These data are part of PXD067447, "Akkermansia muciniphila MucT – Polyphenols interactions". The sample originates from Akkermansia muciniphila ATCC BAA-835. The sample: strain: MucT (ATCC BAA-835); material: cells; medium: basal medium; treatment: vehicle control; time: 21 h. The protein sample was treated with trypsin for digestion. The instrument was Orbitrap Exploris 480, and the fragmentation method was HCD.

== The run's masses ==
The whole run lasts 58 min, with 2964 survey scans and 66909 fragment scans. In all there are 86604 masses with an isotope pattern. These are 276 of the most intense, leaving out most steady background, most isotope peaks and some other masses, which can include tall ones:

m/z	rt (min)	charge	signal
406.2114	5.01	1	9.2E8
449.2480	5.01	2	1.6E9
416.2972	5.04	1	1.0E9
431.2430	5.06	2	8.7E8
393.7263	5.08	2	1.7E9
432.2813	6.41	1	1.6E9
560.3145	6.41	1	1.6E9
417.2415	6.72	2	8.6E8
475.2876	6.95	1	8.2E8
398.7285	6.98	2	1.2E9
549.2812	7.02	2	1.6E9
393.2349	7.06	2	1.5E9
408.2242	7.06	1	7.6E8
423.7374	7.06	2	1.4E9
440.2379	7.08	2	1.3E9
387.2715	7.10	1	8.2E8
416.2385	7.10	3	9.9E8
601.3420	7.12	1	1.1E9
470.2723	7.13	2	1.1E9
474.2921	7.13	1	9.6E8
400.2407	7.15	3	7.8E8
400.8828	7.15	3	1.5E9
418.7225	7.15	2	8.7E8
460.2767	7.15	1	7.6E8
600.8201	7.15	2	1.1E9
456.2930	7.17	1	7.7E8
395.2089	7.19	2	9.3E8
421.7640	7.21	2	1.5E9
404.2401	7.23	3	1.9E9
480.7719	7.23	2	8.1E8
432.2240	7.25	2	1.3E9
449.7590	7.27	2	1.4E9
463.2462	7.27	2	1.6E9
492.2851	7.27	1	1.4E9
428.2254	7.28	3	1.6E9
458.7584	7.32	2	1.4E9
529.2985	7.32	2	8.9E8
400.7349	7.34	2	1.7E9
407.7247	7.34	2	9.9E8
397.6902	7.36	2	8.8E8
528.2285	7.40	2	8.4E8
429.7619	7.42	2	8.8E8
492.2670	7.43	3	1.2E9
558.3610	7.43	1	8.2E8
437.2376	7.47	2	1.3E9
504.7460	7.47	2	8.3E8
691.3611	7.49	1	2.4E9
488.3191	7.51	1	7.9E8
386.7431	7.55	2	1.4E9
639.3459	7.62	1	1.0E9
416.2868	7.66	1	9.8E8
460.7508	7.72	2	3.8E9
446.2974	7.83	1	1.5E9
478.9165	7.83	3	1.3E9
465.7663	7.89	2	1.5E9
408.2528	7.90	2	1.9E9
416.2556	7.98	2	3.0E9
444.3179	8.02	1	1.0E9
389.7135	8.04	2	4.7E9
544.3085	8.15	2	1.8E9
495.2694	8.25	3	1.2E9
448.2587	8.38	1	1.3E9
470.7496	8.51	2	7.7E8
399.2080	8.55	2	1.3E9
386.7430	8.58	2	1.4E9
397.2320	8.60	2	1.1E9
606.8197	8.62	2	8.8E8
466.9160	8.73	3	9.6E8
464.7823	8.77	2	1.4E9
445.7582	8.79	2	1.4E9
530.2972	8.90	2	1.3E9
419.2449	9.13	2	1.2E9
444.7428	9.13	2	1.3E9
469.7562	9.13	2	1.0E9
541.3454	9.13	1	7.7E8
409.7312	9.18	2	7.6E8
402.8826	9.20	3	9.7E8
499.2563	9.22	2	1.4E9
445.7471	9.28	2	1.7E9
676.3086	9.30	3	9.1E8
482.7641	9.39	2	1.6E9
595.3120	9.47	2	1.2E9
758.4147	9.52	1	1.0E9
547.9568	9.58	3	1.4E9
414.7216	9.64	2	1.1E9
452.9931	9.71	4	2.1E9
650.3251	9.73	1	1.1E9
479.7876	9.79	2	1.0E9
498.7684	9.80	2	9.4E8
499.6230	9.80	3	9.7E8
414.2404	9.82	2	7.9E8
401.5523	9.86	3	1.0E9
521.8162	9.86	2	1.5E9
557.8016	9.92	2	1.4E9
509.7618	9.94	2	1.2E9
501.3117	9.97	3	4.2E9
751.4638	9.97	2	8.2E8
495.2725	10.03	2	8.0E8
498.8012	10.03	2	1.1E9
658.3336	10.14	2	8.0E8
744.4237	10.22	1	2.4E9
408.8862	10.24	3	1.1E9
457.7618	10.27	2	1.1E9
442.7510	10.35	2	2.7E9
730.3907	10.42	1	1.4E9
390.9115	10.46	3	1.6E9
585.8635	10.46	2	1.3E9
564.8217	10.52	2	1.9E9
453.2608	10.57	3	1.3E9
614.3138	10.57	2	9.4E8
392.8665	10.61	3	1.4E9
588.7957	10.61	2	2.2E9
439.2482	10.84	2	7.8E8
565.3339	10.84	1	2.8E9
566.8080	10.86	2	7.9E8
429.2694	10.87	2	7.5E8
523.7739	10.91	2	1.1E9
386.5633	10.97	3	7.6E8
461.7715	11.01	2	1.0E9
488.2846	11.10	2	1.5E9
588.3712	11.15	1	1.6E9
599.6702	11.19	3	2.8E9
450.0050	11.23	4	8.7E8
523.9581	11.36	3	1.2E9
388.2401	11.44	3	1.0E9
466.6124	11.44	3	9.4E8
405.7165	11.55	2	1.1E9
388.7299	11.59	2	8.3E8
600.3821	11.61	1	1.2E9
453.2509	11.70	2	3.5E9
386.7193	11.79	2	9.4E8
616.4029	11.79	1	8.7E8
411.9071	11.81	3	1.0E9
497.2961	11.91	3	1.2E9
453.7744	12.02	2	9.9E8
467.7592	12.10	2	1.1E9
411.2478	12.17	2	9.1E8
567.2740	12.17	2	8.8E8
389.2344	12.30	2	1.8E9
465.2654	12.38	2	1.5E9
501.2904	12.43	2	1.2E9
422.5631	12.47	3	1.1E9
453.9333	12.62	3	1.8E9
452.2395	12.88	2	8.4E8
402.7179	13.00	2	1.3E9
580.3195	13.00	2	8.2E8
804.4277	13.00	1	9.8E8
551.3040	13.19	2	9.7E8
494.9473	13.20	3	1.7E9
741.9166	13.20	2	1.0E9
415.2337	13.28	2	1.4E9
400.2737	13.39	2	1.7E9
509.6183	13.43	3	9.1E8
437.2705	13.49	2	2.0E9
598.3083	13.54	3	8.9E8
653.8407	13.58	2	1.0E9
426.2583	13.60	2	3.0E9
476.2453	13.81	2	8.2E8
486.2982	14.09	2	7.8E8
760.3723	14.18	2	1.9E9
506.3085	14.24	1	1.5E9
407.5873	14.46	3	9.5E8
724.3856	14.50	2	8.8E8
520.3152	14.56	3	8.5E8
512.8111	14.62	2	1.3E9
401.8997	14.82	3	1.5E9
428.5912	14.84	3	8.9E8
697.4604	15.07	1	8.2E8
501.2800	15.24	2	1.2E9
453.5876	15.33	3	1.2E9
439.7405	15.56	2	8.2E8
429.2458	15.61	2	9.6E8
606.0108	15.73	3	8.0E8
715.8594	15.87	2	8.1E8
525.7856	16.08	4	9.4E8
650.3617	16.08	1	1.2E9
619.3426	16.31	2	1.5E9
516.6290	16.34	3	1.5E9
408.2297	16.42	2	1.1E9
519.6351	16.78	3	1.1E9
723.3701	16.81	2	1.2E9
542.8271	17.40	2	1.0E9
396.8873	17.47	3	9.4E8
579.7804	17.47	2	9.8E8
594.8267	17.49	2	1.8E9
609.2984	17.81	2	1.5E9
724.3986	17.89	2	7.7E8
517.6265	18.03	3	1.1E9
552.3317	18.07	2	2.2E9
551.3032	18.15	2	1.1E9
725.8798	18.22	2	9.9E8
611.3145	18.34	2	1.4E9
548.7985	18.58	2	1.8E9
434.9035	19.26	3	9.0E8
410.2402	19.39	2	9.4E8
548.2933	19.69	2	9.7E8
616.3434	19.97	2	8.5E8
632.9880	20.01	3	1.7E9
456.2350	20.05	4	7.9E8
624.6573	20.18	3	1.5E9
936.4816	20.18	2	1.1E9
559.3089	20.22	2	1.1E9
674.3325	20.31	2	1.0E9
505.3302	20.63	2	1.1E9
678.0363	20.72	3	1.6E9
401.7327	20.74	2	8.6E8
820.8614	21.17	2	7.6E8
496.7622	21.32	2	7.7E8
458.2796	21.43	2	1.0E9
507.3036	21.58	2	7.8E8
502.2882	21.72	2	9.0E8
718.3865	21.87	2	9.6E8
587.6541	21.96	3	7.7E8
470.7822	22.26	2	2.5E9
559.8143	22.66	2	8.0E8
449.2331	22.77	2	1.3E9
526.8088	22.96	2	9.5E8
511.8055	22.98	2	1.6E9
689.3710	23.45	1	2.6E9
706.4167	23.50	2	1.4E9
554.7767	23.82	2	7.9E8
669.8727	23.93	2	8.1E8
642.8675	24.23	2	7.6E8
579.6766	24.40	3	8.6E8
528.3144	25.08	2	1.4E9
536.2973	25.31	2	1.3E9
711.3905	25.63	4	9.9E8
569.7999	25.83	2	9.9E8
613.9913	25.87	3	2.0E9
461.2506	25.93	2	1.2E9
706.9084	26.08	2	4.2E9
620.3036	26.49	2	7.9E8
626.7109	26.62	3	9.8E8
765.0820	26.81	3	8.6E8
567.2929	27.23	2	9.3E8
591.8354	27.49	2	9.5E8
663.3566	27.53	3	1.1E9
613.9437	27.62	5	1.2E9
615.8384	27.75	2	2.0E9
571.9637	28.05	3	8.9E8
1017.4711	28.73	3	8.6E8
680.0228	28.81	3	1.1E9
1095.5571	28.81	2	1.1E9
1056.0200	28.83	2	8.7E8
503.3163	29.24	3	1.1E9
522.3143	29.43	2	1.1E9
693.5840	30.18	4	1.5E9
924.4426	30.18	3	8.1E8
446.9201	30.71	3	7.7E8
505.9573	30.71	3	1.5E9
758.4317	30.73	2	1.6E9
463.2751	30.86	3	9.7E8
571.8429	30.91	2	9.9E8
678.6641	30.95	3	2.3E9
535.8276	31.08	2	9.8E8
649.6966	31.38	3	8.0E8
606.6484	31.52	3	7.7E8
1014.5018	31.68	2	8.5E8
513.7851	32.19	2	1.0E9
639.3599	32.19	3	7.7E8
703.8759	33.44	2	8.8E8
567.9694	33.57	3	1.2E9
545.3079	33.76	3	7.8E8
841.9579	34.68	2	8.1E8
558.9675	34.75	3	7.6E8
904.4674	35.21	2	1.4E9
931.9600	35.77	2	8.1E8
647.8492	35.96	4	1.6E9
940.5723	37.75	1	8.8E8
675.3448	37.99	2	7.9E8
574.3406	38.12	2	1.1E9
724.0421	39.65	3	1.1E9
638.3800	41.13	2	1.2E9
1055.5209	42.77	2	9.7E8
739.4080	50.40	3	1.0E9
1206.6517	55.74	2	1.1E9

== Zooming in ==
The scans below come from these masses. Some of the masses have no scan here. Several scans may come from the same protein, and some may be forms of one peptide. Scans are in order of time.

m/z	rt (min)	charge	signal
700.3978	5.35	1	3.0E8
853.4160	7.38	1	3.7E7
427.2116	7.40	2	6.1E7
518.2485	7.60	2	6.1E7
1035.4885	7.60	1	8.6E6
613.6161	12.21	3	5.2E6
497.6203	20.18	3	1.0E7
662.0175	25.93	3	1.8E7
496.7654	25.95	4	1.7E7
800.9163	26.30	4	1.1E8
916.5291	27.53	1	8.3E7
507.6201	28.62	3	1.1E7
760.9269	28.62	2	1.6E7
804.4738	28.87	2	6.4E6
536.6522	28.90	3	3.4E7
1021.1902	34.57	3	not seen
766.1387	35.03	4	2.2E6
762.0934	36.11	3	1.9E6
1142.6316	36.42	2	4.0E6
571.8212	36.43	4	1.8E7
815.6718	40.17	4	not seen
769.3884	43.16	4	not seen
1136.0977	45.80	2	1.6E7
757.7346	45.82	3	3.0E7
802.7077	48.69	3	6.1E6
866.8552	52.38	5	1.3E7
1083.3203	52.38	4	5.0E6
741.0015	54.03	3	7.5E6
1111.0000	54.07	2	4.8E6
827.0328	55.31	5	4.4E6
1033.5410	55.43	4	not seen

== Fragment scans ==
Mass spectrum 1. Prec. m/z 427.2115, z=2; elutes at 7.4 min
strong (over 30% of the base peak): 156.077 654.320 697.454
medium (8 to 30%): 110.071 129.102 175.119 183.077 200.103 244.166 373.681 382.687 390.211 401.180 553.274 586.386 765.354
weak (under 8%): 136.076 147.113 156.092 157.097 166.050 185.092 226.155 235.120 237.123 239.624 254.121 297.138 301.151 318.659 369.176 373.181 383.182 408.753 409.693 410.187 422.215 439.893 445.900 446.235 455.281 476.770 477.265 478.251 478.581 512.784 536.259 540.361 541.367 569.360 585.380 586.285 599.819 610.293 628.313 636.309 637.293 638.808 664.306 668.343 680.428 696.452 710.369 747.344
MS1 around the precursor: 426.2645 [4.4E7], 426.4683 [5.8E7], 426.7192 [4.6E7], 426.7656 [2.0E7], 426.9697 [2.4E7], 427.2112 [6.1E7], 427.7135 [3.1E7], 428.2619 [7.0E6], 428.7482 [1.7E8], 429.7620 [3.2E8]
Peptide call: AQTYSQR 99%
From: Glutamate dehydrogenase (Amuc_2051, B2UP90)
Peak identities: {"175.119": "y(1)", "390.211": "y(3)", "553.274": "y(4)", "654.320": "y(5)", "200.103": "b(2)", "301.151": "b(3)", "373.181": "y(3)-NH3", "636.309": "y(5)-H2O", "637.293": "y(5)-NH3", "318.659": "y(5)-H2O²⁺", "765.354": "y(6)-NH3", "382.687": "y(6)-H2O²⁺", "383.182": "y(6)-NH3²⁺", "183.077": "b(2)-NH3", "136.076": "immonium Y"}

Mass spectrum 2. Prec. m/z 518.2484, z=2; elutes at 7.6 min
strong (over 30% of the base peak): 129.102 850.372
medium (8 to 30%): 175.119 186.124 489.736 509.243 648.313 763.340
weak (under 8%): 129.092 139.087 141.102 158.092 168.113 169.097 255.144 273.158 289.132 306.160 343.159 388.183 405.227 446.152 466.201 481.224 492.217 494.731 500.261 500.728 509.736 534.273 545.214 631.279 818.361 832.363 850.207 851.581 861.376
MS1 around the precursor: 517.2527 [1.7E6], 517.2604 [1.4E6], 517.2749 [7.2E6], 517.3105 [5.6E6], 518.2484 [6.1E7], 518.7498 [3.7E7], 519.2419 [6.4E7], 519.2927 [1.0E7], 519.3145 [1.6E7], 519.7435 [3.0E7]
Peptide call: GKSDNEVMR 99%
From: Glutamate dehydrogenase (Amuc_2051, B2UP90)
Peak identities: {"175.119": "y(1)", "306.160": "y(2)", "405.227": "y(3)", "534.273": "y(4)", "648.313": "y(5)", "763.340": "y(6)", "850.372": "y(7)", "489.736": "y(8)²⁺", "186.124": "b(2)", "273.158": "b(3)", "388.183": "b(4)", "861.376": "b(8)", "158.092": "y(1)-NH3", "289.132": "y(2)-NH3", "832.363": "y(7)-H2O", "481.224": "y(8)-NH3²⁺", "168.113": "b(2)-H2O", "169.097": "b(2)-NH3", "255.144": "b(3)-H2O", "509.243": "precursor-H2O²⁺", "509.736": "precursor-NH3²⁺", "343.159": "internal-NEV", "446.152": "internal-SDNE"}

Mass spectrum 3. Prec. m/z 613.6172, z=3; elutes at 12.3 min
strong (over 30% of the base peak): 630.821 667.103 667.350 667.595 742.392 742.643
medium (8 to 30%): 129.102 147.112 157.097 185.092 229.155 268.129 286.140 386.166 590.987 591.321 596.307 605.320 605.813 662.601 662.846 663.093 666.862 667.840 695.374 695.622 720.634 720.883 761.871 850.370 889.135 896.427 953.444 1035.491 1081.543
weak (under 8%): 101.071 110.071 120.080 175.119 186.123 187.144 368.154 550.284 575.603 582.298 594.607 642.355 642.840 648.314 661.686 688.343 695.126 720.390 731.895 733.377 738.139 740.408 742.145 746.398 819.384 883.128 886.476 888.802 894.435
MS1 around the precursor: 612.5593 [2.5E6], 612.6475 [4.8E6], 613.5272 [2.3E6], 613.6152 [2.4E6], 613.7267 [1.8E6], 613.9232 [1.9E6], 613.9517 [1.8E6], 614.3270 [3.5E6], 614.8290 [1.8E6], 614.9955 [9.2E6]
Compared with scan 2, the neutral mass is about 803.35 Da heavier. Shared peaks include scan 2's y(1), y(5) and y(7).
Peptide call: GGSDFDPKGKSDNEVMR 90%
From: Glutamate dehydrogenase (Amuc_2051, B2UP90)
Peak identities: {"175.119": "y(1)", "648.314": "y(5)", "850.370": "y(7)", "1035.491": "y(9)", "582.298": "y(10)²⁺", "630.821": "y(11)²⁺", "688.343": "y(12)²⁺", "761.871": "y(13)²⁺", "819.384": "y(14)²⁺", "575.603": "y(15)³⁺", "594.607": "y(16)³⁺", "120.080": "immonium F"}

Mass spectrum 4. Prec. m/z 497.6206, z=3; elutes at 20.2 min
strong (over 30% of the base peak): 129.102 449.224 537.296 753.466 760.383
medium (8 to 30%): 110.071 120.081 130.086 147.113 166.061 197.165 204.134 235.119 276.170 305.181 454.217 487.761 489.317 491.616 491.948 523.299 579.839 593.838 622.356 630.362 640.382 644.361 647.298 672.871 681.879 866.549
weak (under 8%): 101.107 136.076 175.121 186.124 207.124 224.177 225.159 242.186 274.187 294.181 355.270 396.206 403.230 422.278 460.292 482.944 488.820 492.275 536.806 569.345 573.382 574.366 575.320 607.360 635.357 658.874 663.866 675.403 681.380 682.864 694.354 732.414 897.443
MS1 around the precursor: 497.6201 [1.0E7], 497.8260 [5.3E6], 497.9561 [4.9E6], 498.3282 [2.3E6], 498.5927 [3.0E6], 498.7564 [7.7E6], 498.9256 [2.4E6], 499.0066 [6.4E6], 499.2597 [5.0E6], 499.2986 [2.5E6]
Peptide call: RIRNEFTGVLTGK 99%
From: Glutamate dehydrogenase (Amuc_2051, B2UP90)
Peak identities: {"147.113": "y(1)", "204.134": "y(2)", "305.181": "y(3)", "675.403": "y(7)", "487.761": "b(8)²⁺", "537.296": "b(9)²⁺", "593.838": "b(10)²⁺", "644.361": "b(11)²⁺", "672.871": "b(12)²⁺", "129.102": "y(1)-H2O", "130.086": "y(1)-NH3", "186.124": "y(2)-H2O", "403.230": "y(8)-NH3²⁺", "658.874": "y(12)-H2O²⁺", "635.357": "b(11)-H2O²⁺", "663.866": "b(12)-H2O²⁺", "491.616": "precursor-H2O³⁺", "491.948": "precursor-NH3³⁺", "101.107": "immonium K", "120.081": "immonium F"}
Probably co-isolated: KIIAFKFK (2+), giving b(2) 242.186, y(2) 294.181, b(3) 355.270, y(3) 422.278, y(4) 569.345, y(5) 640.382, y(6) 753.466, y(7) 866.549

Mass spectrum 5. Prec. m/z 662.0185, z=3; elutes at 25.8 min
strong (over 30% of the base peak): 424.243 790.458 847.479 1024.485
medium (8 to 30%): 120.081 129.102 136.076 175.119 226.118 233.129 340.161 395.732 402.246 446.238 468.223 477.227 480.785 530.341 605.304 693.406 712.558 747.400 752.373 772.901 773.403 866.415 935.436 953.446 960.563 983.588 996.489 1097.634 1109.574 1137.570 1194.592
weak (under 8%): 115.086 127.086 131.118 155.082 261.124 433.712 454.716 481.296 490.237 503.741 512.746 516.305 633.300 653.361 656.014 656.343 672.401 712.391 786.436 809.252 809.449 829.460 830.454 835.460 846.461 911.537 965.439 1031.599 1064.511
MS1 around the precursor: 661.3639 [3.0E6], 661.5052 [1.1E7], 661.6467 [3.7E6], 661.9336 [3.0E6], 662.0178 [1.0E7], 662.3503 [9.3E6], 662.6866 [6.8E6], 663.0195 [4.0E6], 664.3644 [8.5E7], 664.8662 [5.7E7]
Peptide call: GYRVEFNSAIGPYKGGLR 99%
From: Glutamate dehydrogenase (Amuc_2051, B2UP90)
Peak identities: {"175.119": "y(1)", "402.246": "y(4)", "530.341": "y(5)", "693.406": "y(6)", "790.458": "y(7)", "395.732": "y(7)²⁺", "847.479": "y(8)", "424.243": "y(8)²⁺", "960.563": "y(9)", "480.785": "y(9)²⁺", "1031.599": "y(10)", "516.305": "y(10)²⁺", "605.304": "b(5)", "752.373": "b(6)", "866.415": "b(7)", "433.712": "b(7)²⁺", "953.446": "b(8)", "477.227": "b(8)²⁺", "1024.485": "b(9)", "512.746": "b(9)²⁺", "1137.570": "b(10)", "1194.592": "b(11)", "830.454": "y(8)-NH3", "935.436": "b(8)-H2O", "468.223": "b(8)-H2O²⁺", "503.741": "b(9)-H2O²⁺", "996.489": "a(9)", "1109.574": "a(10)", "656.014": "precursor-H2O³⁺", "656.343": "precursor-NH3³⁺", "127.086": "internal-GP-CO", "155.082": "internal-GP", "233.129": "internal-PY-CO", "261.124": "internal-PY", "446.238": "internal-GPYK", "120.081": "immonium F", "136.076": "immonium Y"}

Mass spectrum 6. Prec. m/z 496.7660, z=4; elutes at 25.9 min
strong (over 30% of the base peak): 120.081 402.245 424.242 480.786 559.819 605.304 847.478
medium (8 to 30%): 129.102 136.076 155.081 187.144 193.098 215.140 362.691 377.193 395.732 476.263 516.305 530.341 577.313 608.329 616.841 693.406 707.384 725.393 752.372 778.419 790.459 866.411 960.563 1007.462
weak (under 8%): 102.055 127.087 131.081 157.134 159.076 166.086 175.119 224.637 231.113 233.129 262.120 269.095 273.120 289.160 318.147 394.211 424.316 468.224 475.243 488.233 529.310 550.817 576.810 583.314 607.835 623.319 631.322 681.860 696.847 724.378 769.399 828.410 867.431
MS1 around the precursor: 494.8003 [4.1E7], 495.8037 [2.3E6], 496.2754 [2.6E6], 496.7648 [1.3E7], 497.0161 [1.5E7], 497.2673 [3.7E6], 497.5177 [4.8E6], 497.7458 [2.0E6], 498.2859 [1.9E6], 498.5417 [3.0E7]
Same neutral mass as scan 5, in a different charge state and at about the same time. Recurring here: that scan's y(6), y(7), y(7)²⁺, y(8), y(8)²⁺, y(9), y(9)²⁺ and y(10)²⁺.
Peptide call: GYRVEFNSAIGPYKGGLR 99%
From: Glutamate dehydrogenase (Amuc_2051, B2UP90)
Peak identities: {"175.119": "y(1)", "402.245": "y(4)", "530.341": "y(5)", "693.406": "y(6)", "790.459": "y(7)", "395.732": "y(7)²⁺", "847.478": "y(8)", "424.242": "y(8)²⁺", "960.563": "y(9)", "480.786": "y(9)²⁺", "516.305": "y(10)²⁺", "559.819": "y(11)²⁺", "616.841": "y(12)²⁺", "377.193": "b(3)", "476.263": "b(4)", "605.304": "b(5)", "752.372": "b(6)", "866.411": "b(7)", "550.817": "y(11)-H2O²⁺", "607.835": "y(12)-H2O²⁺", "608.329": "y(12)-NH3²⁺", "681.860": "y(13)-NH3²⁺", "468.224": "b(8)-H2O²⁺", "1007.462": "b(9)-NH3", "193.098": "a(2)", "577.313": "a(5)", "724.378": "a(6)", "127.087": "internal-GP-CO", "131.081": "internal-SA-CO", "155.081": "internal-GP", "159.076": "internal-SA", "262.120": "internal-FN", "273.120": "internal-NSA", "318.147": "internal-GPY", "102.055": "immonium E", "120.081": "immonium F", "136.076": "immonium Y"}

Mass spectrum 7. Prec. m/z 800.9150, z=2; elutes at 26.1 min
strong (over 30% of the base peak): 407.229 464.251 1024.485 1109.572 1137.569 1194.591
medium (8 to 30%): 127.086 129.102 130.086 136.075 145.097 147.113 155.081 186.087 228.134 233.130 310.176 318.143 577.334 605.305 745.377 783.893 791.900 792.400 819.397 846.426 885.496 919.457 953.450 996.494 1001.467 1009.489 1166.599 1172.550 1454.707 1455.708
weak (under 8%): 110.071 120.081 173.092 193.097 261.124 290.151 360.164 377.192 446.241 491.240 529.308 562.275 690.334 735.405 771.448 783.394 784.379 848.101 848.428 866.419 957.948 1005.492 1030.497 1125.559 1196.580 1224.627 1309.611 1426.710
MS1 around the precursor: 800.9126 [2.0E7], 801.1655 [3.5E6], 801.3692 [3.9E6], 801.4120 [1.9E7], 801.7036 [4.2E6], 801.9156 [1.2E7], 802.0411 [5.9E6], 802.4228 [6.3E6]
Against scan 5, the neutral mass is about 383.22 Da lighter. Shared peaks include that scan's b(5), b(7), b(8), b(9), b(10) and b(11). Moved by the same mass: scan 5's y(7) to 407.229 (y(3) here), y(8) to 464.251 (y(4) here), y(9) to 577.334 (y(5) here).
Peptide call: GYRVEFNSAIGPYK 90%
From: Glutamate dehydrogenase (Amuc_2051, B2UP90)
Peak identities: {"147.113": "y(1)", "310.176": "y(2)", "407.229": "y(3)", "464.251": "y(4)", "577.334": "y(5)", "735.405": "y(7)", "1125.559": "y(10)", "1224.627": "y(11)", "377.192": "b(3)", "605.305": "b(5)", "866.419": "b(7)", "953.450": "b(8)", "1024.485": "b(9)", "1137.569": "b(10)", "1194.591": "b(11)", "1454.707": "b(13)", "129.102": "y(1)-H2O", "130.086": "y(1)-NH3", "446.241": "y(4)-H2O", "360.164": "b(3)-NH3", "193.097": "a(2)", "996.494": "a(9)", "1109.572": "a(10)", "1166.599": "a(11)", "1426.710": "a(13)", "791.900": "precursor-H2O²⁺", "792.400": "precursor-NH3²⁺", "127.086": "internal-GP-CO", "155.081": "internal-GP", "233.130": "internal-PY-CO", "261.124": "internal-PY", "318.143": "internal-GPY", "120.081": "immonium F", "136.075": "immonium Y", "1455.708": "b(13) isotope"}
Probably co-isolated: ANNTSSNLYQHYYGVQAAMNR (3+), giving b(2) 186.087, y(4) 491.240, y(5) 562.275, y(6) 690.334, y(8) 846.426, y(9) 1009.489, y(10) 1172.550, y(11) 1309.611

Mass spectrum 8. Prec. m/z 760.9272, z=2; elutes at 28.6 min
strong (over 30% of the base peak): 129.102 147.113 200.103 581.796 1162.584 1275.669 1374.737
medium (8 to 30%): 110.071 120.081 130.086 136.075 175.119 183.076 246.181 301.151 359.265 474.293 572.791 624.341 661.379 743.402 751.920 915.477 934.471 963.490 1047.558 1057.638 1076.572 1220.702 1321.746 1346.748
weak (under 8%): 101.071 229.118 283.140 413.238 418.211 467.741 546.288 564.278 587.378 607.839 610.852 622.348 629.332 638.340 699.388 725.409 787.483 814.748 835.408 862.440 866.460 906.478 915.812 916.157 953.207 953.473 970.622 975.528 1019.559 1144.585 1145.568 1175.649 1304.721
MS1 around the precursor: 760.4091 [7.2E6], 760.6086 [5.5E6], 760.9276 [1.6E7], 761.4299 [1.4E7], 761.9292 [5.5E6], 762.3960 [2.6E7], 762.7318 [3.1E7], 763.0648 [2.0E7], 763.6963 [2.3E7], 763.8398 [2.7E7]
Compared with scan 1, this peptide measures about 667.43 Da heavier. Recurring here: scan 1's b(2) and b(3). Moved by the same mass: scan 1's y(3) to 1057.638 (y(9) here), y(4) to 1220.702 (y(10) here), y(5) to 1321.746 (y(11) here).
Peptide call: AQTYSQRVLDLVK 99%
From: Glutamate dehydrogenase (Amuc_2051, B2UP90)
Peak identities: {"147.113": "y(1)", "246.181": "y(2)", "359.265": "y(3)", "474.293": "y(4)", "587.378": "y(5)", "1057.638": "y(9)", "1220.702": "y(10)", "610.852": "y(10)²⁺", "1321.746": "y(11)", "661.379": "y(11)²⁺", "725.409": "y(12)²⁺", "200.103": "b(2)", "301.151": "b(3)", "835.408": "b(7)", "418.211": "b(7)²⁺", "934.471": "b(8)", "467.741": "b(8)²⁺", "1047.558": "b(9)", "1162.584": "b(10)", "581.796": "b(10)²⁺", "1275.669": "b(11)", "638.340": "b(11)²⁺", "1374.737": "b(12)", "129.102": "y(1)-H2O", "130.086": "y(1)-NH3", "1304.721": "y(11)-NH3", "183.076": "b(2)-NH3", "283.140": "b(3)-H2O", "1144.585": "b(10)-H2O", "1145.568": "b(10)-NH3", "572.791": "b(10)-H2O²⁺", "629.332": "b(11)-H2O²⁺", "906.478": "a(8)", "1019.559": "a(9)", "1346.748": "a(12)", "751.920": "precursor-H2O²⁺", "229.118": "internal-LD", "101.071": "immonium Q", "136.075": "immonium Y"}

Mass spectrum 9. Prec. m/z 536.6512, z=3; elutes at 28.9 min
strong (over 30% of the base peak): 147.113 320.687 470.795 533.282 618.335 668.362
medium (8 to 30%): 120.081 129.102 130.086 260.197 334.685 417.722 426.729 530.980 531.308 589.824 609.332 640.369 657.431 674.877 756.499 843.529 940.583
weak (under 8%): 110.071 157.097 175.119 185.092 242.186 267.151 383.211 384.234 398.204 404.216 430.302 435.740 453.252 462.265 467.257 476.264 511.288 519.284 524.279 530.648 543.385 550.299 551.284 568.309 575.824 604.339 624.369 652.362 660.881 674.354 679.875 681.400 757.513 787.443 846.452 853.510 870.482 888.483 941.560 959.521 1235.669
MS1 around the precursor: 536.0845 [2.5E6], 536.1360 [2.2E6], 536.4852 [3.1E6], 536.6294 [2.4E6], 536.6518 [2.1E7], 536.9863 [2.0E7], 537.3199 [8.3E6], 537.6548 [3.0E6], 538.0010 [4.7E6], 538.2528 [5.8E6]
Peptide call: GGLRFHPSVNLGILK 99%
From: Glutamate dehydrogenase (Amuc_2051, B2UP90)
Peak identities: {"147.113": "y(1)", "260.197": "y(2)", "430.302": "y(4)", "543.385": "y(5)", "657.431": "y(6)", "756.499": "y(7)", "843.529": "y(8)", "940.583": "y(9)", "470.795": "y(9)²⁺", "384.234": "b(4)", "531.308": "b(5)", "668.362": "b(6)", "334.685": "b(6)²⁺", "383.211": "b(7)²⁺", "426.729": "b(8)²⁺", "476.264": "b(9)²⁺", "533.282": "b(10)²⁺", "589.824": "b(11)²⁺", "1235.669": "b(12)", "618.335": "b(12)²⁺", "674.877": "b(13)²⁺", "129.102": "y(1)-H2O", "130.086": "y(1)-NH3", "242.186": "y(2)-H2O", "417.722": "b(8)-H2O²⁺", "467.257": "b(9)-H2O²⁺", "524.279": "b(10)-H2O²⁺", "609.332": "b(12)-H2O²⁺", "640.369": "a(6)", "530.648": "precursor-H2O³⁺", "530.980": "precursor-NH3³⁺", "157.097": "internal-PS-CO", "185.092": "internal-PS", "398.204": "internal-PSVN", "511.288": "internal-PSVNL", "568.309": "internal-PSVNLG", "110.071": "immonium H", "120.081": "immonium F"}

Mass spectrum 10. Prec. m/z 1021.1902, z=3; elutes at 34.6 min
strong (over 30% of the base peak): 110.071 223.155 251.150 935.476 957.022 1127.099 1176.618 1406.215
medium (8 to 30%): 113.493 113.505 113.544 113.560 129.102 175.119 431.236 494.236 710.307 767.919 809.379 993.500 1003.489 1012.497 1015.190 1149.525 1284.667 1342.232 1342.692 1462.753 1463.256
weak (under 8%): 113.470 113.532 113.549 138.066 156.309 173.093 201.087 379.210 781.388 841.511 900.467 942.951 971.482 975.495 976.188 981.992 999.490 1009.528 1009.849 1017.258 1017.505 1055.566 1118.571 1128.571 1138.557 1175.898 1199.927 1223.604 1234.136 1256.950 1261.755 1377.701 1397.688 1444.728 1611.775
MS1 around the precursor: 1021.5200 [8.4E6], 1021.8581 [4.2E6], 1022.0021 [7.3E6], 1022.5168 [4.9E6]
Peptide call: HIGADTDVPAGDIGVGGREIGYLFGQYKR 90%
From: Glutamate dehydrogenase (Amuc_2051, B2UP90)
Peak identities: {"175.119": "y(1)", "900.467": "y(16)²⁺", "957.022": "y(17)²⁺", "1127.099": "y(21)²⁺", "1176.618": "y(22)²⁺", "1234.136": "y(23)²⁺", "1284.667": "y(24)²⁺", "1377.701": "y(26)²⁺", "1406.215": "y(27)²⁺", "1462.753": "y(28)²⁺", "251.150": "b(2)", "379.210": "b(4)", "494.236": "b(5)", "710.307": "b(7)", "809.379": "b(8)", "1149.525": "b(12)", "781.388": "y(6)-NH3", "1118.571": "y(21)-NH3²⁺", "1397.688": "y(27)-NH3²⁺", "223.155": "a(2)", "1015.190": "precursor-H2O³⁺", "110.071": "immonium H", "1463.256": "y(28)²⁺ isotope"}

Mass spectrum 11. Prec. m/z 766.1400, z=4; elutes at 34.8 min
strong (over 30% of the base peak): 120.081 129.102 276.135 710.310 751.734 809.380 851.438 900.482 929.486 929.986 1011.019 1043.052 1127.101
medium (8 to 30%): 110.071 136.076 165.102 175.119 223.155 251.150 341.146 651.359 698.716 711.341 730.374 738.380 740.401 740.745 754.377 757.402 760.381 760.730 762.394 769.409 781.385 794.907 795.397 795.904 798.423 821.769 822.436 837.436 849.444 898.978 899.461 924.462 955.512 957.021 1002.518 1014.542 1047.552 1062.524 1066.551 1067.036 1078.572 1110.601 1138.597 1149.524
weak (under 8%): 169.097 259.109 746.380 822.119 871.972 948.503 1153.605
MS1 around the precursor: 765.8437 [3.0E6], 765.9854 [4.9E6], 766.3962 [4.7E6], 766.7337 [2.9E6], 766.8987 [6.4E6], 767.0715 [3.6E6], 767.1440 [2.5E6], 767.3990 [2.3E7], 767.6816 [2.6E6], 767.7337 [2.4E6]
Same neutral mass as scan 10, at another charge and at about the same time. The peaks in common include scan 10's b(2), b(7), b(8), b(12), y(1), y(16)²⁺, y(17)²⁺ and y(21)²⁺.
Peptide call: HIGADTDVPAGDIGVGGREIGYLFGQYKR 90%
From: Glutamate dehydrogenase (Amuc_2051, B2UP90)
Peak identities: {"175.119": "y(1)", "651.359": "y(5)", "798.423": "y(6)", "822.436": "y(14)²⁺", "871.972": "y(15)²⁺", "900.482": "y(16)²⁺", "957.021": "y(17)²⁺", "1014.542": "y(18)²⁺", "1043.052": "y(19)²⁺", "1078.572": "y(20)²⁺", "1127.101": "y(21)²⁺", "751.734": "y(21)³⁺", "251.150": "b(2)", "710.310": "b(7)", "809.380": "b(8)", "1149.524": "b(12)", "948.503": "y(17)-NH3²⁺", "1067.036": "b(22)-H2O²⁺", "223.155": "a(2)", "781.385": "a(8)", "169.097": "internal-PA", "341.146": "internal-PAGD", "110.071": "immonium H", "120.081": "immonium F", "136.076": "immonium Y"}

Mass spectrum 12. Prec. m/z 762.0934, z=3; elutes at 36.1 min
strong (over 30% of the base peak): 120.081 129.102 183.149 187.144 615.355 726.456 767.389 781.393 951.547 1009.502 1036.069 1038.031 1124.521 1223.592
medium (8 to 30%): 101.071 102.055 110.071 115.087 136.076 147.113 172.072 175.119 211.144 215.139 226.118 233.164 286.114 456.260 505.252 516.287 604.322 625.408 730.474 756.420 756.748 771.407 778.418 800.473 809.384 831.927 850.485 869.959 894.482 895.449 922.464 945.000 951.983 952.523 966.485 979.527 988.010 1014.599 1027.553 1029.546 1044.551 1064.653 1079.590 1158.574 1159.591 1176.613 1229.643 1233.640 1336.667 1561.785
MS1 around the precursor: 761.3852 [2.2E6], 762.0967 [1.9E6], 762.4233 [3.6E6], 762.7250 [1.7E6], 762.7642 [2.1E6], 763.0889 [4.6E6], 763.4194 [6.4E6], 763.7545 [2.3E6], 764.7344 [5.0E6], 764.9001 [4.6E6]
Peptide call: TILFRVPWIDDQGKVQVNR 90%
From: Glutamate dehydrogenase (Amuc_2051, B2UP90)
Peak identities: {"175.119": "y(1)", "516.287": "y(4)", "615.355": "y(5)", "800.473": "y(7)", "1158.574": "y(10)", "215.139": "b(2)", "771.407": "b(13)²⁺", "456.260": "y(8)-NH3²⁺", "187.144": "a(2)", "756.420": "precursor-NH3³⁺", "101.071": "immonium Q", "120.081": "immonium F", "756.748": "precursor-NH3³⁺ isotope"}
Probably co-isolated: NGNVYPTHGLGPIAQYMNLAR (3+), giving b(2) 172.072, b(3) 286.114, y(5) 604.322, y(6) 767.389, y(7) 895.449, y(8) 966.485, y(10) 1176.613, y(11) 1233.640

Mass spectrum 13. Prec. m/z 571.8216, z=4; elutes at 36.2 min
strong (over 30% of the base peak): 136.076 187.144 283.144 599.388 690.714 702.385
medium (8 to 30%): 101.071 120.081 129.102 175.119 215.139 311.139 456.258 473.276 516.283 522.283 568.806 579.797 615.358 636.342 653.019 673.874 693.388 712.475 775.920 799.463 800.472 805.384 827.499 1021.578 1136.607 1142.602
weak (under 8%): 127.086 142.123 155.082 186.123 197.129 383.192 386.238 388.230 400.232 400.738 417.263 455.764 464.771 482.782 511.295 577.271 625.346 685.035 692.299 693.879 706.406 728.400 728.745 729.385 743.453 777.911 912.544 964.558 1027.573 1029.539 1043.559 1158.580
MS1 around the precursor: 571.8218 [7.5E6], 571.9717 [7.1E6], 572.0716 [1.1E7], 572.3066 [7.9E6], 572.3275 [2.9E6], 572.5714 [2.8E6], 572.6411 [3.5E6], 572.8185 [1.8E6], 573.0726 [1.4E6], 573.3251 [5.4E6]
Same neutral mass as scan 12, at another charge and at about the same time. The peaks in common include scan 12's b(2), y(1), y(4), y(5), y(7) and y(10).
Peptide call: TILFRVPWIDDQGKVQVNR 99%
From: Glutamate dehydrogenase (Amuc_2051, B2UP90)
Peak identities: {"175.119": "y(1)", "388.230": "y(3)", "516.283": "y(4)", "615.358": "y(5)", "743.453": "y(6)", "800.472": "y(7)", "400.738": "y(7)²⁺", "464.771": "y(8)²⁺", "1043.559": "y(9)", "522.283": "y(9)²⁺", "1158.580": "y(10)", "579.797": "y(10)²⁺", "636.342": "y(11)²⁺", "729.385": "y(12)²⁺", "777.911": "y(13)²⁺", "653.019": "y(16)³⁺", "690.714": "y(17)³⁺", "728.400": "y(18)³⁺", "215.139": "b(2)", "456.258": "y(8)-NH3²⁺", "197.129": "b(2)-H2O", "187.144": "a(2)", "186.123": "internal-GK", "417.263": "internal-LFR", "101.071": "immonium Q", "120.081": "immonium F"}

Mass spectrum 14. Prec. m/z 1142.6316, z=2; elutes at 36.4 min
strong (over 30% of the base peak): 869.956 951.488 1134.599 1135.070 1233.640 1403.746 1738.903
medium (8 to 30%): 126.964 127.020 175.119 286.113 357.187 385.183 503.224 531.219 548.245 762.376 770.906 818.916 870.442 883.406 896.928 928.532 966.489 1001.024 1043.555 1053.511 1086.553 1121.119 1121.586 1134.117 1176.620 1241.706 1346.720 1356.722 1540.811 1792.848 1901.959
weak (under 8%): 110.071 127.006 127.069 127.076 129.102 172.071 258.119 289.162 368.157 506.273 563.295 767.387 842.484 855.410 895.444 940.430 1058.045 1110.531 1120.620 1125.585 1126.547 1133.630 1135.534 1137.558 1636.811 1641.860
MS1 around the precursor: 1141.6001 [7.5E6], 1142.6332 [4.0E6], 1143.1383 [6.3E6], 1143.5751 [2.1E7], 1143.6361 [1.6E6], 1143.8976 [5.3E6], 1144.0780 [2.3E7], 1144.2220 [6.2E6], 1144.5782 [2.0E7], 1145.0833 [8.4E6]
Peptide call: TILFRVPWIDDQGKVQVNR 60%
From: Glutamate dehydrogenase (Amuc_2051, B2UP90), if the peptide is right
Peak identities: {"175.119": "y(1)", "289.162": "y(2)", "928.532": "y(8)", "1043.555": "y(9)", "1241.706": "b(10)", "1356.722": "b(11)", "1133.630": "precursor-H2O²⁺", "1134.117": "precursor-NH3²⁺"}
Probably co-isolated: NGNVYPTHGLGPIAQYMNLAR (2+), giving b(2) 172.071, b(3) 286.113, b(4) 385.183, b(5) 548.245, y(6) 767.387, b(8) 883.406, y(7) 895.444, b(9) 940.430, y(8) 966.489, b(10) 1053.511, b(11) 1110.531, y(10) 1176.620, y(11) 1233.640, y(12) 1346.720, y(13) 1403.746, y(14) 1540.811, y(15) 1641.860, y(16) 1738.903, y(17) 1901.959

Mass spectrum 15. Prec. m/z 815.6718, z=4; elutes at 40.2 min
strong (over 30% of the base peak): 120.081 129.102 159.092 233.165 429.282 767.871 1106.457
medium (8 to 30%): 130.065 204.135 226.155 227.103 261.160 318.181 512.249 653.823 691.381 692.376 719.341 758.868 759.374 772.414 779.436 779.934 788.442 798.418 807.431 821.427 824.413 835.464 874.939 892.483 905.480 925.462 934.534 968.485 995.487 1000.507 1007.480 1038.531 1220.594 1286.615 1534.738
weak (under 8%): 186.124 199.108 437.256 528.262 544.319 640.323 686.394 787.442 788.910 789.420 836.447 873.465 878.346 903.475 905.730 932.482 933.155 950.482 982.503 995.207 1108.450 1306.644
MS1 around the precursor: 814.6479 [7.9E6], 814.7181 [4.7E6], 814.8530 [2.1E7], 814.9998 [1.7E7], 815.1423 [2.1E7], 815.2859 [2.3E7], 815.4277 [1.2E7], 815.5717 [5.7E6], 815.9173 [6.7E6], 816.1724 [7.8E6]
Peptide call: FLGFEQVFKNSLTTLPMGGGKGGSDFDPKGK 99%
From: Glutamate dehydrogenase (Amuc_2051, B2UP90)
Peak identities: {"204.135": "y(2)", "429.282": "y(4)", "544.319": "y(5)", "691.381": "y(6)", "1007.480": "y(10)", "1306.644": "y(14)", "653.823": "y(14)²⁺", "719.341": "y(15)²⁺", "1534.738": "y(16)", "767.871": "y(16)²⁺", "512.249": "y(16)³⁺", "824.413": "y(17)²⁺", "874.939": "y(18)²⁺", "925.462": "y(19)²⁺", "932.482": "y(27)³⁺", "1000.507": "y(29)³⁺", "261.160": "b(2)", "318.181": "b(3)", "821.427": "b(7)", "968.485": "b(8)", "1038.531": "b(30)³⁺", "129.102": "y(1)-H2O", "186.124": "y(2)-H2O", "758.868": "y(16)-H2O²⁺", "950.482": "b(8)-H2O", "640.323": "b(11)-H2O²⁺", "798.418": "b(14)-NH3²⁺", "903.475": "b(16)-NH3²⁺", "233.165": "a(2)", "226.155": "internal-PK", "528.262": "internal-PMGGGK", "120.081": "immonium F", "759.374": "y(16)-H2O²⁺ isotope"}

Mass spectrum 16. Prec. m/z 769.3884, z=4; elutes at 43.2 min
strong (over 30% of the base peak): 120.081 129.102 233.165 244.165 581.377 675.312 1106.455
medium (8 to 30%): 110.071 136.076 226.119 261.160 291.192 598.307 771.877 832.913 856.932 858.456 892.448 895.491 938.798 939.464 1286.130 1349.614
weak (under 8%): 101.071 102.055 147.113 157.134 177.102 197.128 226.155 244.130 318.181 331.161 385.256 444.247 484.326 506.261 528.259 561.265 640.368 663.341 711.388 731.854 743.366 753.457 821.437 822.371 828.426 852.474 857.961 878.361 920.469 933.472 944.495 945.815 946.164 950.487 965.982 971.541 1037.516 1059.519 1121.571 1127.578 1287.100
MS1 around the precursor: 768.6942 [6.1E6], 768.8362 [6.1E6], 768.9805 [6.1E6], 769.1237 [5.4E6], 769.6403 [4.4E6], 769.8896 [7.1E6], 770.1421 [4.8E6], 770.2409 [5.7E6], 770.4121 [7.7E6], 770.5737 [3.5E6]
Relative to scan 15, the neutral mass is about 185.13 Da lighter. Recurring here: that scan's b(2) and b(3). Shifted by that mass, divided by the ion's charge: that scan's y(14)²⁺ to 561.265 (y(12)²⁺ here), y(16) to 1349.614 (y(14) here), y(16)²⁺ to 675.312 (y(14)²⁺ here), y(17)²⁺ to 731.854 (y(15)²⁺ here), y(19)²⁺ to 832.913 (y(17)²⁺ here).
Peptide call: FLGFEQVFKNSLTTLPMGGGKGGSDFDPK 90%
From: Glutamate dehydrogenase (Amuc_2051, B2UP90)
Peak identities: {"147.113": "y(1)", "244.165": "y(2)", "506.261": "y(4)", "822.371": "y(8)", "561.265": "y(12)²⁺", "1349.614": "y(14)", "675.312": "y(14)²⁺", "731.854": "y(15)²⁺", "832.913": "y(17)²⁺", "1127.578": "y(22)²⁺", "938.798": "y(27)³⁺", "261.160": "b(2)", "318.181": "b(3)", "129.102": "y(1)-H2O", "226.155": "y(2)-H2O", "950.487": "b(8)-H2O", "233.165": "a(2)", "528.259": "internal-PMGGGK", "101.071": "immonium Q", "102.055": "immonium E", "120.081": "immonium F"}

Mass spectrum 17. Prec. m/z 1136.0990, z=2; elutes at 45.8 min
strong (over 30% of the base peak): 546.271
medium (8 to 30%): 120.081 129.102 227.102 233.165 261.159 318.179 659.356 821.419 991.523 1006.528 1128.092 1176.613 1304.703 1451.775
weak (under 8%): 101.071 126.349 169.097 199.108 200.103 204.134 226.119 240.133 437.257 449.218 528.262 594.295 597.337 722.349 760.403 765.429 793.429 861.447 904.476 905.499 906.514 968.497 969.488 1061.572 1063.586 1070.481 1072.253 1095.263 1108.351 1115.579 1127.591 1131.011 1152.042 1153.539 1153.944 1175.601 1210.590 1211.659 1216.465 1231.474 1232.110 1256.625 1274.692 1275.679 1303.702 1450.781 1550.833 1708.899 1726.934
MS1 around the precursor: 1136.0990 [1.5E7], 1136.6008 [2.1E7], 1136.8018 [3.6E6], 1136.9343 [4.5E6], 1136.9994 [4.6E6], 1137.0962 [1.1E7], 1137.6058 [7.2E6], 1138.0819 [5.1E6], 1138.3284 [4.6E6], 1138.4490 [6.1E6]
Compared with scan 16, this peptide measures about 803.34 Da lighter. Shared peaks include scan 16's b(2) and b(3). Shifted by that mass: scan 16's y(14) to 546.271 (y(6) here).
Peptide call: FLGFEQVFKNSLTTLPMGGGK 99%
From: Glutamate dehydrogenase (Amuc_2051, B2UP90)
Peak identities: {"204.134": "y(2)", "449.218": "y(5)", "546.271": "y(6)", "659.356": "y(7)", "760.403": "y(8)", "861.447": "y(9)", "1061.572": "y(11)", "1175.601": "y(12)", "1303.702": "y(13)", "1450.781": "y(14)", "261.159": "b(2)", "318.179": "b(3)", "594.295": "b(5)", "722.349": "b(6)", "821.419": "b(7)", "968.497": "b(8)", "129.102": "y(1)-H2O", "1708.899": "b(15)-NH3", "233.165": "a(2)", "793.429": "a(7)", "1127.591": "precursor-NH3²⁺", "101.071": "immonium Q", "120.081": "immonium F", "1128.092": "precursor-NH3²⁺ isotope"}

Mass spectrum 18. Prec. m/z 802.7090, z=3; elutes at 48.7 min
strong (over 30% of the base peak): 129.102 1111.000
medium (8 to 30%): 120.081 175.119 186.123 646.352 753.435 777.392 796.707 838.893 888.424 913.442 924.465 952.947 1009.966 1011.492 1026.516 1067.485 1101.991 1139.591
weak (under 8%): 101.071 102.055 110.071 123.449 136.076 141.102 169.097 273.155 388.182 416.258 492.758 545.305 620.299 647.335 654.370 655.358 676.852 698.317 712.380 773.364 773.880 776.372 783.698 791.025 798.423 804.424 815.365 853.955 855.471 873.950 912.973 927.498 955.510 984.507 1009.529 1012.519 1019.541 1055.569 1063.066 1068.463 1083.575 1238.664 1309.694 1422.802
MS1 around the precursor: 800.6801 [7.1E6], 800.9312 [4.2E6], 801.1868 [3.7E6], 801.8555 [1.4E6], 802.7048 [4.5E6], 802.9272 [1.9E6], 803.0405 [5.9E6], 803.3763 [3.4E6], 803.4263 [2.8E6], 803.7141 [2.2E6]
Against scan 2, the neutral mass is about 1370.62 Da heavier. Shared peaks include that scan's b(2), b(3), b(4) and y(1).
Peptide call: GKSDNEVMRFCQSFMTELQR 99%
From: Glutamate dehydrogenase (Amuc_2051, B2UP90)
Peak identities: {"175.119": "y(1)", "416.258": "y(3)", "545.305": "y(4)", "646.352": "y(5)", "777.392": "y(6)", "924.465": "y(7)", "1011.492": "y(8)", "773.364": "y(12)²⁺", "838.893": "y(13)²⁺", "888.424": "y(14)²⁺", "952.947": "y(15)²⁺", "1009.966": "y(16)²⁺", "1067.485": "y(17)²⁺", "1111.000": "y(18)²⁺", "783.698": "y(19)³⁺", "186.123": "b(2)", "273.155": "b(3)", "388.182": "b(4)", "698.317": "b(12)²⁺", "815.365": "b(14)²⁺", "1101.991": "y(18)-H2O²⁺", "169.097": "b(2)-NH3", "796.707": "precursor-H2O³⁺", "101.071": "immonium Q", "102.055": "immonium E", "120.081": "immonium F"}

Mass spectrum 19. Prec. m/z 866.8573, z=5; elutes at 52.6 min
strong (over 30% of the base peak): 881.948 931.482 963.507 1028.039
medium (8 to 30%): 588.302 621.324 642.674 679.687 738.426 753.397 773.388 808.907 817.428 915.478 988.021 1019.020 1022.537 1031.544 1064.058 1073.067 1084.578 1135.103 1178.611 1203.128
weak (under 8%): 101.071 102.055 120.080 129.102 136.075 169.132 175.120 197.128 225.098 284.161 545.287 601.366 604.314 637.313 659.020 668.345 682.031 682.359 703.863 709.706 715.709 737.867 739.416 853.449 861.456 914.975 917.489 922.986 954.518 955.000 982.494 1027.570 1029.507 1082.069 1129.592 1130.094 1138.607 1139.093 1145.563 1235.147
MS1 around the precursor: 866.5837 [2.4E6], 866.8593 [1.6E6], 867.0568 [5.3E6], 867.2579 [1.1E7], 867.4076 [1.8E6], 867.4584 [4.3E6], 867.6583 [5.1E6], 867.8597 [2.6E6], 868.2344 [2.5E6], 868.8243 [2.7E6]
Peptide call: AKHSHEKEFIQAVQEVLSTIEPVLAANSKYEDHAILER 99%
From: Glutamate dehydrogenase (Amuc_2051, B2UP90)
Peak identities: {"175.120": "y(1)", "601.366": "y(5)", "738.426": "y(6)", "853.449": "y(7)", "982.494": "y(8)", "1145.563": "y(9)", "737.867": "y(12)²⁺", "773.388": "y(13)²⁺", "808.907": "y(14)²⁺", "914.975": "y(16)²⁺", "963.507": "y(17)²⁺", "642.674": "y(17)³⁺", "1028.039": "y(18)²⁺", "1084.578": "y(19)²⁺", "1135.103": "y(20)²⁺", "1178.611": "y(21)²⁺", "1235.147": "y(22)²⁺", "604.314": "b(10)²⁺", "668.345": "b(11)²⁺", "703.863": "b(12)²⁺", "753.397": "b(13)²⁺", "817.428": "b(14)²⁺", "545.287": "b(14)³⁺", "881.948": "b(15)²⁺", "588.302": "b(15)³⁺", "931.482": "b(16)²⁺", "621.324": "b(16)³⁺", "988.021": "b(17)²⁺", "659.020": "b(17)³⁺", "1031.544": "b(18)²⁺", "1082.069": "b(19)²⁺", "1138.607": "b(20)²⁺", "1203.128": "b(21)²⁺", "955.000": "y(17)-NH3²⁺", "1019.020": "y(18)-H2O²⁺", "1022.537": "b(18)-H2O²⁺", "1073.067": "b(19)-H2O²⁺", "1129.592": "b(20)-H2O²⁺", "1130.094": "b(20)-NH3²⁺", "169.132": "internal-PV-CO", "197.128": "internal-PV", "225.098": "internal-HS", "101.071": "immonium Q", "102.055": "immonium E", "120.080": "immonium F", "136.075": "immonium Y", "915.478": "y(16)²⁺ isotope"}

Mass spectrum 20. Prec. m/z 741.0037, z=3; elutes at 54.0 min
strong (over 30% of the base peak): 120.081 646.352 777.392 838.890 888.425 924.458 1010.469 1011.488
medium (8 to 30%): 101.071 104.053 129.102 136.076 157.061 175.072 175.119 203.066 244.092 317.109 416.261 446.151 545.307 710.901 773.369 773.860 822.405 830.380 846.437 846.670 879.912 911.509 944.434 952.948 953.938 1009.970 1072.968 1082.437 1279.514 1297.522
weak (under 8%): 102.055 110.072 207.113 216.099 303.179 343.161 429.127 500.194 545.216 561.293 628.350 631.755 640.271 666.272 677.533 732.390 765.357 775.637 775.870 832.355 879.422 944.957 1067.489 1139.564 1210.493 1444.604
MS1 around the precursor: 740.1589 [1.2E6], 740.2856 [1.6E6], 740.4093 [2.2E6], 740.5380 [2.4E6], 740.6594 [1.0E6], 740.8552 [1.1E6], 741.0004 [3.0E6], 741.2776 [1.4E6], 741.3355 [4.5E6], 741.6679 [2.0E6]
Relative to scan 18, the neutral mass is about 185.12 Da lighter. The peaks in common include scan 18's y(7), y(8), y(12)²⁺, y(13)²⁺, y(14)²⁺, y(15)²⁺, y(16)²⁺ and y(17)²⁺. Moved by the same mass: scan 18's b(4) to 203.066 (b(2) here).
Peptide call: SDNEVMRFCQSFMTELQR 99%
From: Glutamate dehydrogenase (Amuc_2051, B2UP90)
Peak identities: {"175.119": "y(1)", "303.179": "y(2)", "416.261": "y(3)", "545.307": "y(4)", "646.352": "y(5)", "777.392": "y(6)", "924.458": "y(7)", "1011.488": "y(8)", "1139.564": "y(9)", "773.369": "y(12)²⁺", "838.890": "y(13)²⁺", "888.425": "y(14)²⁺", "952.948": "y(15)²⁺", "1009.970": "y(16)²⁺", "1067.489": "y(17)²⁺", "203.066": "b(2)", "317.109": "b(3)", "446.151": "b(4)", "545.216": "b(5)", "832.355": "b(7)", "1082.437": "b(9)", "1210.493": "b(10)", "1297.522": "b(11)", "1444.604": "b(12)", "628.350": "y(5)-H2O", "830.380": "y(13)-NH3²⁺", "879.422": "y(14)-H2O²⁺", "879.912": "y(14)-NH3²⁺", "944.434": "y(15)-NH3²⁺", "429.127": "b(4)-NH3", "1279.514": "b(11)-H2O", "640.271": "b(11)-H2O²⁺", "175.072": "a(2)", "216.099": "internal-QS", "244.092": "internal-NE", "343.161": "internal-NEV", "101.071": "immonium Q", "102.055": "immonium E", "104.053": "immonium M", "120.081": "immonium F", "1010.469": "y(16)²⁺ isotope"}

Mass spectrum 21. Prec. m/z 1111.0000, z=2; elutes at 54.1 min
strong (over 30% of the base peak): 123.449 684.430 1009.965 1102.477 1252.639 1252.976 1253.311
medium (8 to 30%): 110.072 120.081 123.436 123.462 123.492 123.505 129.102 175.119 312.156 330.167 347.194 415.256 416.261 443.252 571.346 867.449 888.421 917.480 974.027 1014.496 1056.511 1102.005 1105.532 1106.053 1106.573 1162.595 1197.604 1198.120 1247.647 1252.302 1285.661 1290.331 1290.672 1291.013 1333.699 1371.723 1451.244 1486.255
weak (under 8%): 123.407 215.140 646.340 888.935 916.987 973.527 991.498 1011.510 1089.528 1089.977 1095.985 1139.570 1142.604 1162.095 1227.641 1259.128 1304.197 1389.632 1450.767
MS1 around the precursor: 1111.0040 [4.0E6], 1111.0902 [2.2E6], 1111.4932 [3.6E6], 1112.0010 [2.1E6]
Same neutral mass as scan 20, at another charge and at about the same time. Recurring here: scan 20's y(1), y(3), y(14)²⁺ and y(16)²⁺.
Peptide call: SDNEVMRFCQSFMTELQR 90%
From: Glutamate dehydrogenase (Amuc_2051, B2UP90)
Peak identities: {"175.119": "y(1)", "416.261": "y(3)", "1389.632": "y(11)", "888.421": "y(14)²⁺", "1009.965": "y(16)²⁺", "1102.005": "precursor-H2O²⁺", "1102.477": "precursor-NH3²⁺", "120.081": "immonium F"}

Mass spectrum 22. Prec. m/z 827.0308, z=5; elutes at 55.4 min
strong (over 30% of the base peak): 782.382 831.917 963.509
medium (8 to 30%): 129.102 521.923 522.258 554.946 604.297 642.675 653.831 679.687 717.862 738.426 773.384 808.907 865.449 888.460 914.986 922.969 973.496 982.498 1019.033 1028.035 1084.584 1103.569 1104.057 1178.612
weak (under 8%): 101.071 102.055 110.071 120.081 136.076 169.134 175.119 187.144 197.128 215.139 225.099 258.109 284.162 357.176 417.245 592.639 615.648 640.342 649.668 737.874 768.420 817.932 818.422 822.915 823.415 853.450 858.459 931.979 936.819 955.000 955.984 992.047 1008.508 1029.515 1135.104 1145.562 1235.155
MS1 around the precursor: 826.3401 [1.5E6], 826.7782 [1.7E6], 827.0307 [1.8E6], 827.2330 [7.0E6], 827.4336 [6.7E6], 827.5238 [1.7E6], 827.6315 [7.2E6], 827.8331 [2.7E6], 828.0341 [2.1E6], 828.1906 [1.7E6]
Against scan 19, the neutral mass is about 199.13 Da lighter. Shared peaks include that scan's y(16)²⁺, y(17)²⁺, y(17)³⁺, y(18)²⁺, y(19)²⁺, y(20)²⁺, y(21)²⁺ and y(22)²⁺. Moved by the same mass, divided by the ion's charge: scan 19's b(12)²⁺ to 604.297 (b(10)²⁺ here), b(13)²⁺ to 653.831 (b(11)²⁺ here), b(14)²⁺ to 717.862 (b(12)²⁺ here), b(15)²⁺ to 782.382 (b(13)²⁺ here), b(15)³⁺ to 521.923 (b(13)³⁺ here).
Peptide call: HSHEKEFIQAVQEVLSTIEPVLAANSKYEDHAILER 99%
From: Glutamate dehydrogenase (Amuc_2051, B2UP90)
Peak identities: {"175.119": "y(1)", "417.245": "y(3)", "738.426": "y(6)", "853.450": "y(7)", "982.498": "y(8)", "1145.562": "y(9)", "737.874": "y(12)²⁺", "773.384": "y(13)²⁺", "808.907": "y(14)²⁺", "865.449": "y(15)²⁺", "914.986": "y(16)²⁺", "963.509": "y(17)²⁺", "642.675": "y(17)³⁺", "1028.035": "y(18)²⁺", "1084.584": "y(19)²⁺", "1135.104": "y(20)²⁺", "1178.612": "y(21)²⁺", "1235.155": "y(22)²⁺", "225.099": "b(2)", "604.297": "b(10)²⁺", "653.831": "b(11)²⁺", "717.862": "b(12)²⁺", "782.382": "b(13)²⁺", "521.923": "b(13)³⁺", "831.917": "b(14)²⁺", "554.946": "b(14)³⁺", "888.460": "b(15)²⁺", "592.639": "b(15)³⁺", "931.979": "b(16)²⁺", "1103.569": "b(19)²⁺", "955.000": "y(17)-NH3²⁺", "1019.033": "y(18)-H2O²⁺", "822.915": "b(14)-H2O²⁺", "922.969": "b(16)-H2O²⁺", "973.496": "b(17)-H2O²⁺", "169.134": "internal-PV-CO", "187.144": "internal-TI-CO", "197.128": "internal-PV", "215.139": "internal-TI", "258.109": "internal-QE", "357.176": "internal-VQE", "101.071": "immonium Q", "102.055": "immonium E", "110.071": "immonium H", "120.081": "immonium F", "136.076": "immonium Y", "522.258": "b(13)³⁺ isotope", "823.415": "b(14)-H2O²⁺ isotope"}

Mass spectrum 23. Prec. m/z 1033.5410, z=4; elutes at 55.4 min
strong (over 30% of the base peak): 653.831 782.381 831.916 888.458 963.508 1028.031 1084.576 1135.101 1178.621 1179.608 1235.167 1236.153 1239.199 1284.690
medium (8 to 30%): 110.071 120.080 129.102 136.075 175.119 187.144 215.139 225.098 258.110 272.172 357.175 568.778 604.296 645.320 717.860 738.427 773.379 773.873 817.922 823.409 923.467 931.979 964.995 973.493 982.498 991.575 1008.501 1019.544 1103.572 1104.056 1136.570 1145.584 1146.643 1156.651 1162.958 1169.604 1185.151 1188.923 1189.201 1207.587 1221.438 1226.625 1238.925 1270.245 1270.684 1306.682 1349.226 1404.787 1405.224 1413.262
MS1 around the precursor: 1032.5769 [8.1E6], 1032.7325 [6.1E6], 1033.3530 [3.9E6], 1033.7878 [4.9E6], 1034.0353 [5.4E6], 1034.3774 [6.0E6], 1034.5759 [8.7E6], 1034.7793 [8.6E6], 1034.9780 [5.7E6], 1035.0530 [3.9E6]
The same neutral mass as scan 22, at another charge and at about the same time. Recurring here: scan 22's y(8), y(13)²⁺, y(17)²⁺, y(18)²⁺, y(19)²⁺, y(20)²⁺, y(21)²⁺ and y(22)²⁺.
Peptide call: HSHEKEFIQAVQEVLSTIEPVLAANSKYEDHAILER 90%
From: Glutamate dehydrogenase (Amuc_2051, B2UP90)
Peak identities: {"175.119": "y(1)", "738.427": "y(6)", "982.498": "y(8)", "773.379": "y(13)²⁺", "963.508": "y(17)²⁺", "1028.031": "y(18)²⁺", "1084.576": "y(19)²⁺", "1135.101": "y(20)²⁺", "1178.621": "y(21)²⁺", "1235.167": "y(22)²⁺", "1284.690": "y(23)²⁺", "1349.226": "y(24)²⁺", "225.098": "b(2)", "1008.501": "b(8)", "568.778": "b(9)²⁺", "1207.587": "b(10)", "604.296": "b(10)²⁺", "653.831": "b(11)²⁺", "717.860": "b(12)²⁺", "782.381": "b(13)²⁺", "831.916": "b(14)²⁺", "888.458": "b(15)²⁺", "931.979": "b(16)²⁺", "1103.572": "b(19)²⁺", "1169.604": "y(21)-H2O²⁺", "1226.625": "y(22)-NH3²⁺", "645.320": "b(11)-NH3²⁺", "773.873": "b(13)-NH3²⁺", "823.409": "b(14)-NH3²⁺", "923.467": "b(16)-NH3²⁺", "973.493": "b(17)-H2O²⁺", "187.144": "internal-TI-CO", "215.139": "internal-TI", "258.110": "internal-QE", "357.175": "internal-VQE", "110.071": "immonium H", "120.080": "immonium F", "136.075": "immonium Y"}

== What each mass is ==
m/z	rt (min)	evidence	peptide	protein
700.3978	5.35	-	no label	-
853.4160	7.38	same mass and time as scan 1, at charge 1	AQTYSQR	Glutamate dehydrogenase (B2UP90)
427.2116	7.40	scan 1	AQTYSQR	Glutamate dehydrogenase (B2UP90)
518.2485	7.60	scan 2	GKSDNEVMR	Glutamate dehydrogenase (B2UP90)
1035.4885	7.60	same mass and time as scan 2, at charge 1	GKSDNEVMR	Glutamate dehydrogenase (B2UP90)
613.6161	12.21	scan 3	GGSDFDPKGKSDNEVMR	Glutamate dehydrogenase (B2UP90)
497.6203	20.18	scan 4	RIRNEFTGVLTGK	Glutamate dehydrogenase (B2UP90)
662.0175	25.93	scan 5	GYRVEFNSAIGPYKGGLR	Glutamate dehydrogenase (B2UP90)
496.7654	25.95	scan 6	GYRVEFNSAIGPYKGGLR	Glutamate dehydrogenase (B2UP90)
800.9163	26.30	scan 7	GYRVEFNSAIGPYK	Glutamate dehydrogenase (B2UP90)
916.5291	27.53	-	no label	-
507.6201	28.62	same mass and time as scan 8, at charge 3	AQTYSQRVLDLVK	Glutamate dehydrogenase (B2UP90)
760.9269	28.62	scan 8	AQTYSQRVLDLVK	Glutamate dehydrogenase (B2UP90)
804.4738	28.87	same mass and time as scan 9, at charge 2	GGLRFHPSVNLGILK	Glutamate dehydrogenase (B2UP90)
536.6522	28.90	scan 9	GGLRFHPSVNLGILK	Glutamate dehydrogenase (B2UP90)
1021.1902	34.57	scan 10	HIGADTDVPAGDIGVGGREIGYLFGQYKR	Glutamate dehydrogenase (B2UP90)
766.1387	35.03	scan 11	HIGADTDVPAGDIGVGGREIGYLFGQYKR	Glutamate dehydrogenase (B2UP90)
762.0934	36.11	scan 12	TILFRVPWIDDQGKVQVNR	Glutamate dehydrogenase (B2UP90)
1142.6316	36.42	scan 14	TILFRVPWIDDQGKVQVNR (uncertain)	Glutamate dehydrogenase (B2UP90), if the peptide is right
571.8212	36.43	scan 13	TILFRVPWIDDQGKVQVNR	Glutamate dehydrogenase (B2UP90)
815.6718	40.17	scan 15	FLGFEQVFKNSLTTLPMGGGKGGSDFDPKGK	Glutamate dehydrogenase (B2UP90)
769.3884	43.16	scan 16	FLGFEQVFKNSLTTLPMGGGKGGSDFDPK	Glutamate dehydrogenase (B2UP90)
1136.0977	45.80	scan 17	FLGFEQVFKNSLTTLPMGGGK	Glutamate dehydrogenase (B2UP90)
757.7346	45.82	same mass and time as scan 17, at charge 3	FLGFEQVFKNSLTTLPMGGGK	Glutamate dehydrogenase (B2UP90)
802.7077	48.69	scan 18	GKSDNEVMRFCQSFMTELQR	Glutamate dehydrogenase (B2UP90)
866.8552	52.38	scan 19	AKHSHEKEFIQAVQEVLSTIEPVLAANSKYEDHAILER	Glutamate dehydrogenase (B2UP90)
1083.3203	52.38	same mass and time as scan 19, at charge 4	AKHSHEKEFIQAVQEVLSTIEPVLAANSKYEDHAILER	Glutamate dehydrogenase (B2UP90)
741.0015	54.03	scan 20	SDNEVMRFCQSFMTELQR	Glutamate dehydrogenase (B2UP90)
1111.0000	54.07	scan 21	SDNEVMRFCQSFMTELQR	Glutamate dehydrogenase (B2UP90)
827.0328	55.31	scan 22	HSHEKEFIQAVQEVLSTIEPVLAANSKYEDHAILER	Glutamate dehydrogenase (B2UP90)
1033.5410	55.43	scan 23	HSHEKEFIQAVQEVLSTIEPVLAANSKYEDHAILER	Glutamate dehydrogenase (B2UP90)

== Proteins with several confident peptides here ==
- Scans 1, 2, 3, 4, 5, 6, 7, 8, 9, 10, 11, 12, 13, 15, 16, 17, 18, 19, 20, 21, 22 and 23: 17 peptides of Glutamate dehydrogenase (Amuc_2051, B2UP90). These scans cover residues 2-52 and 59-196 of its 451 residues. Scan 14 may belong here too.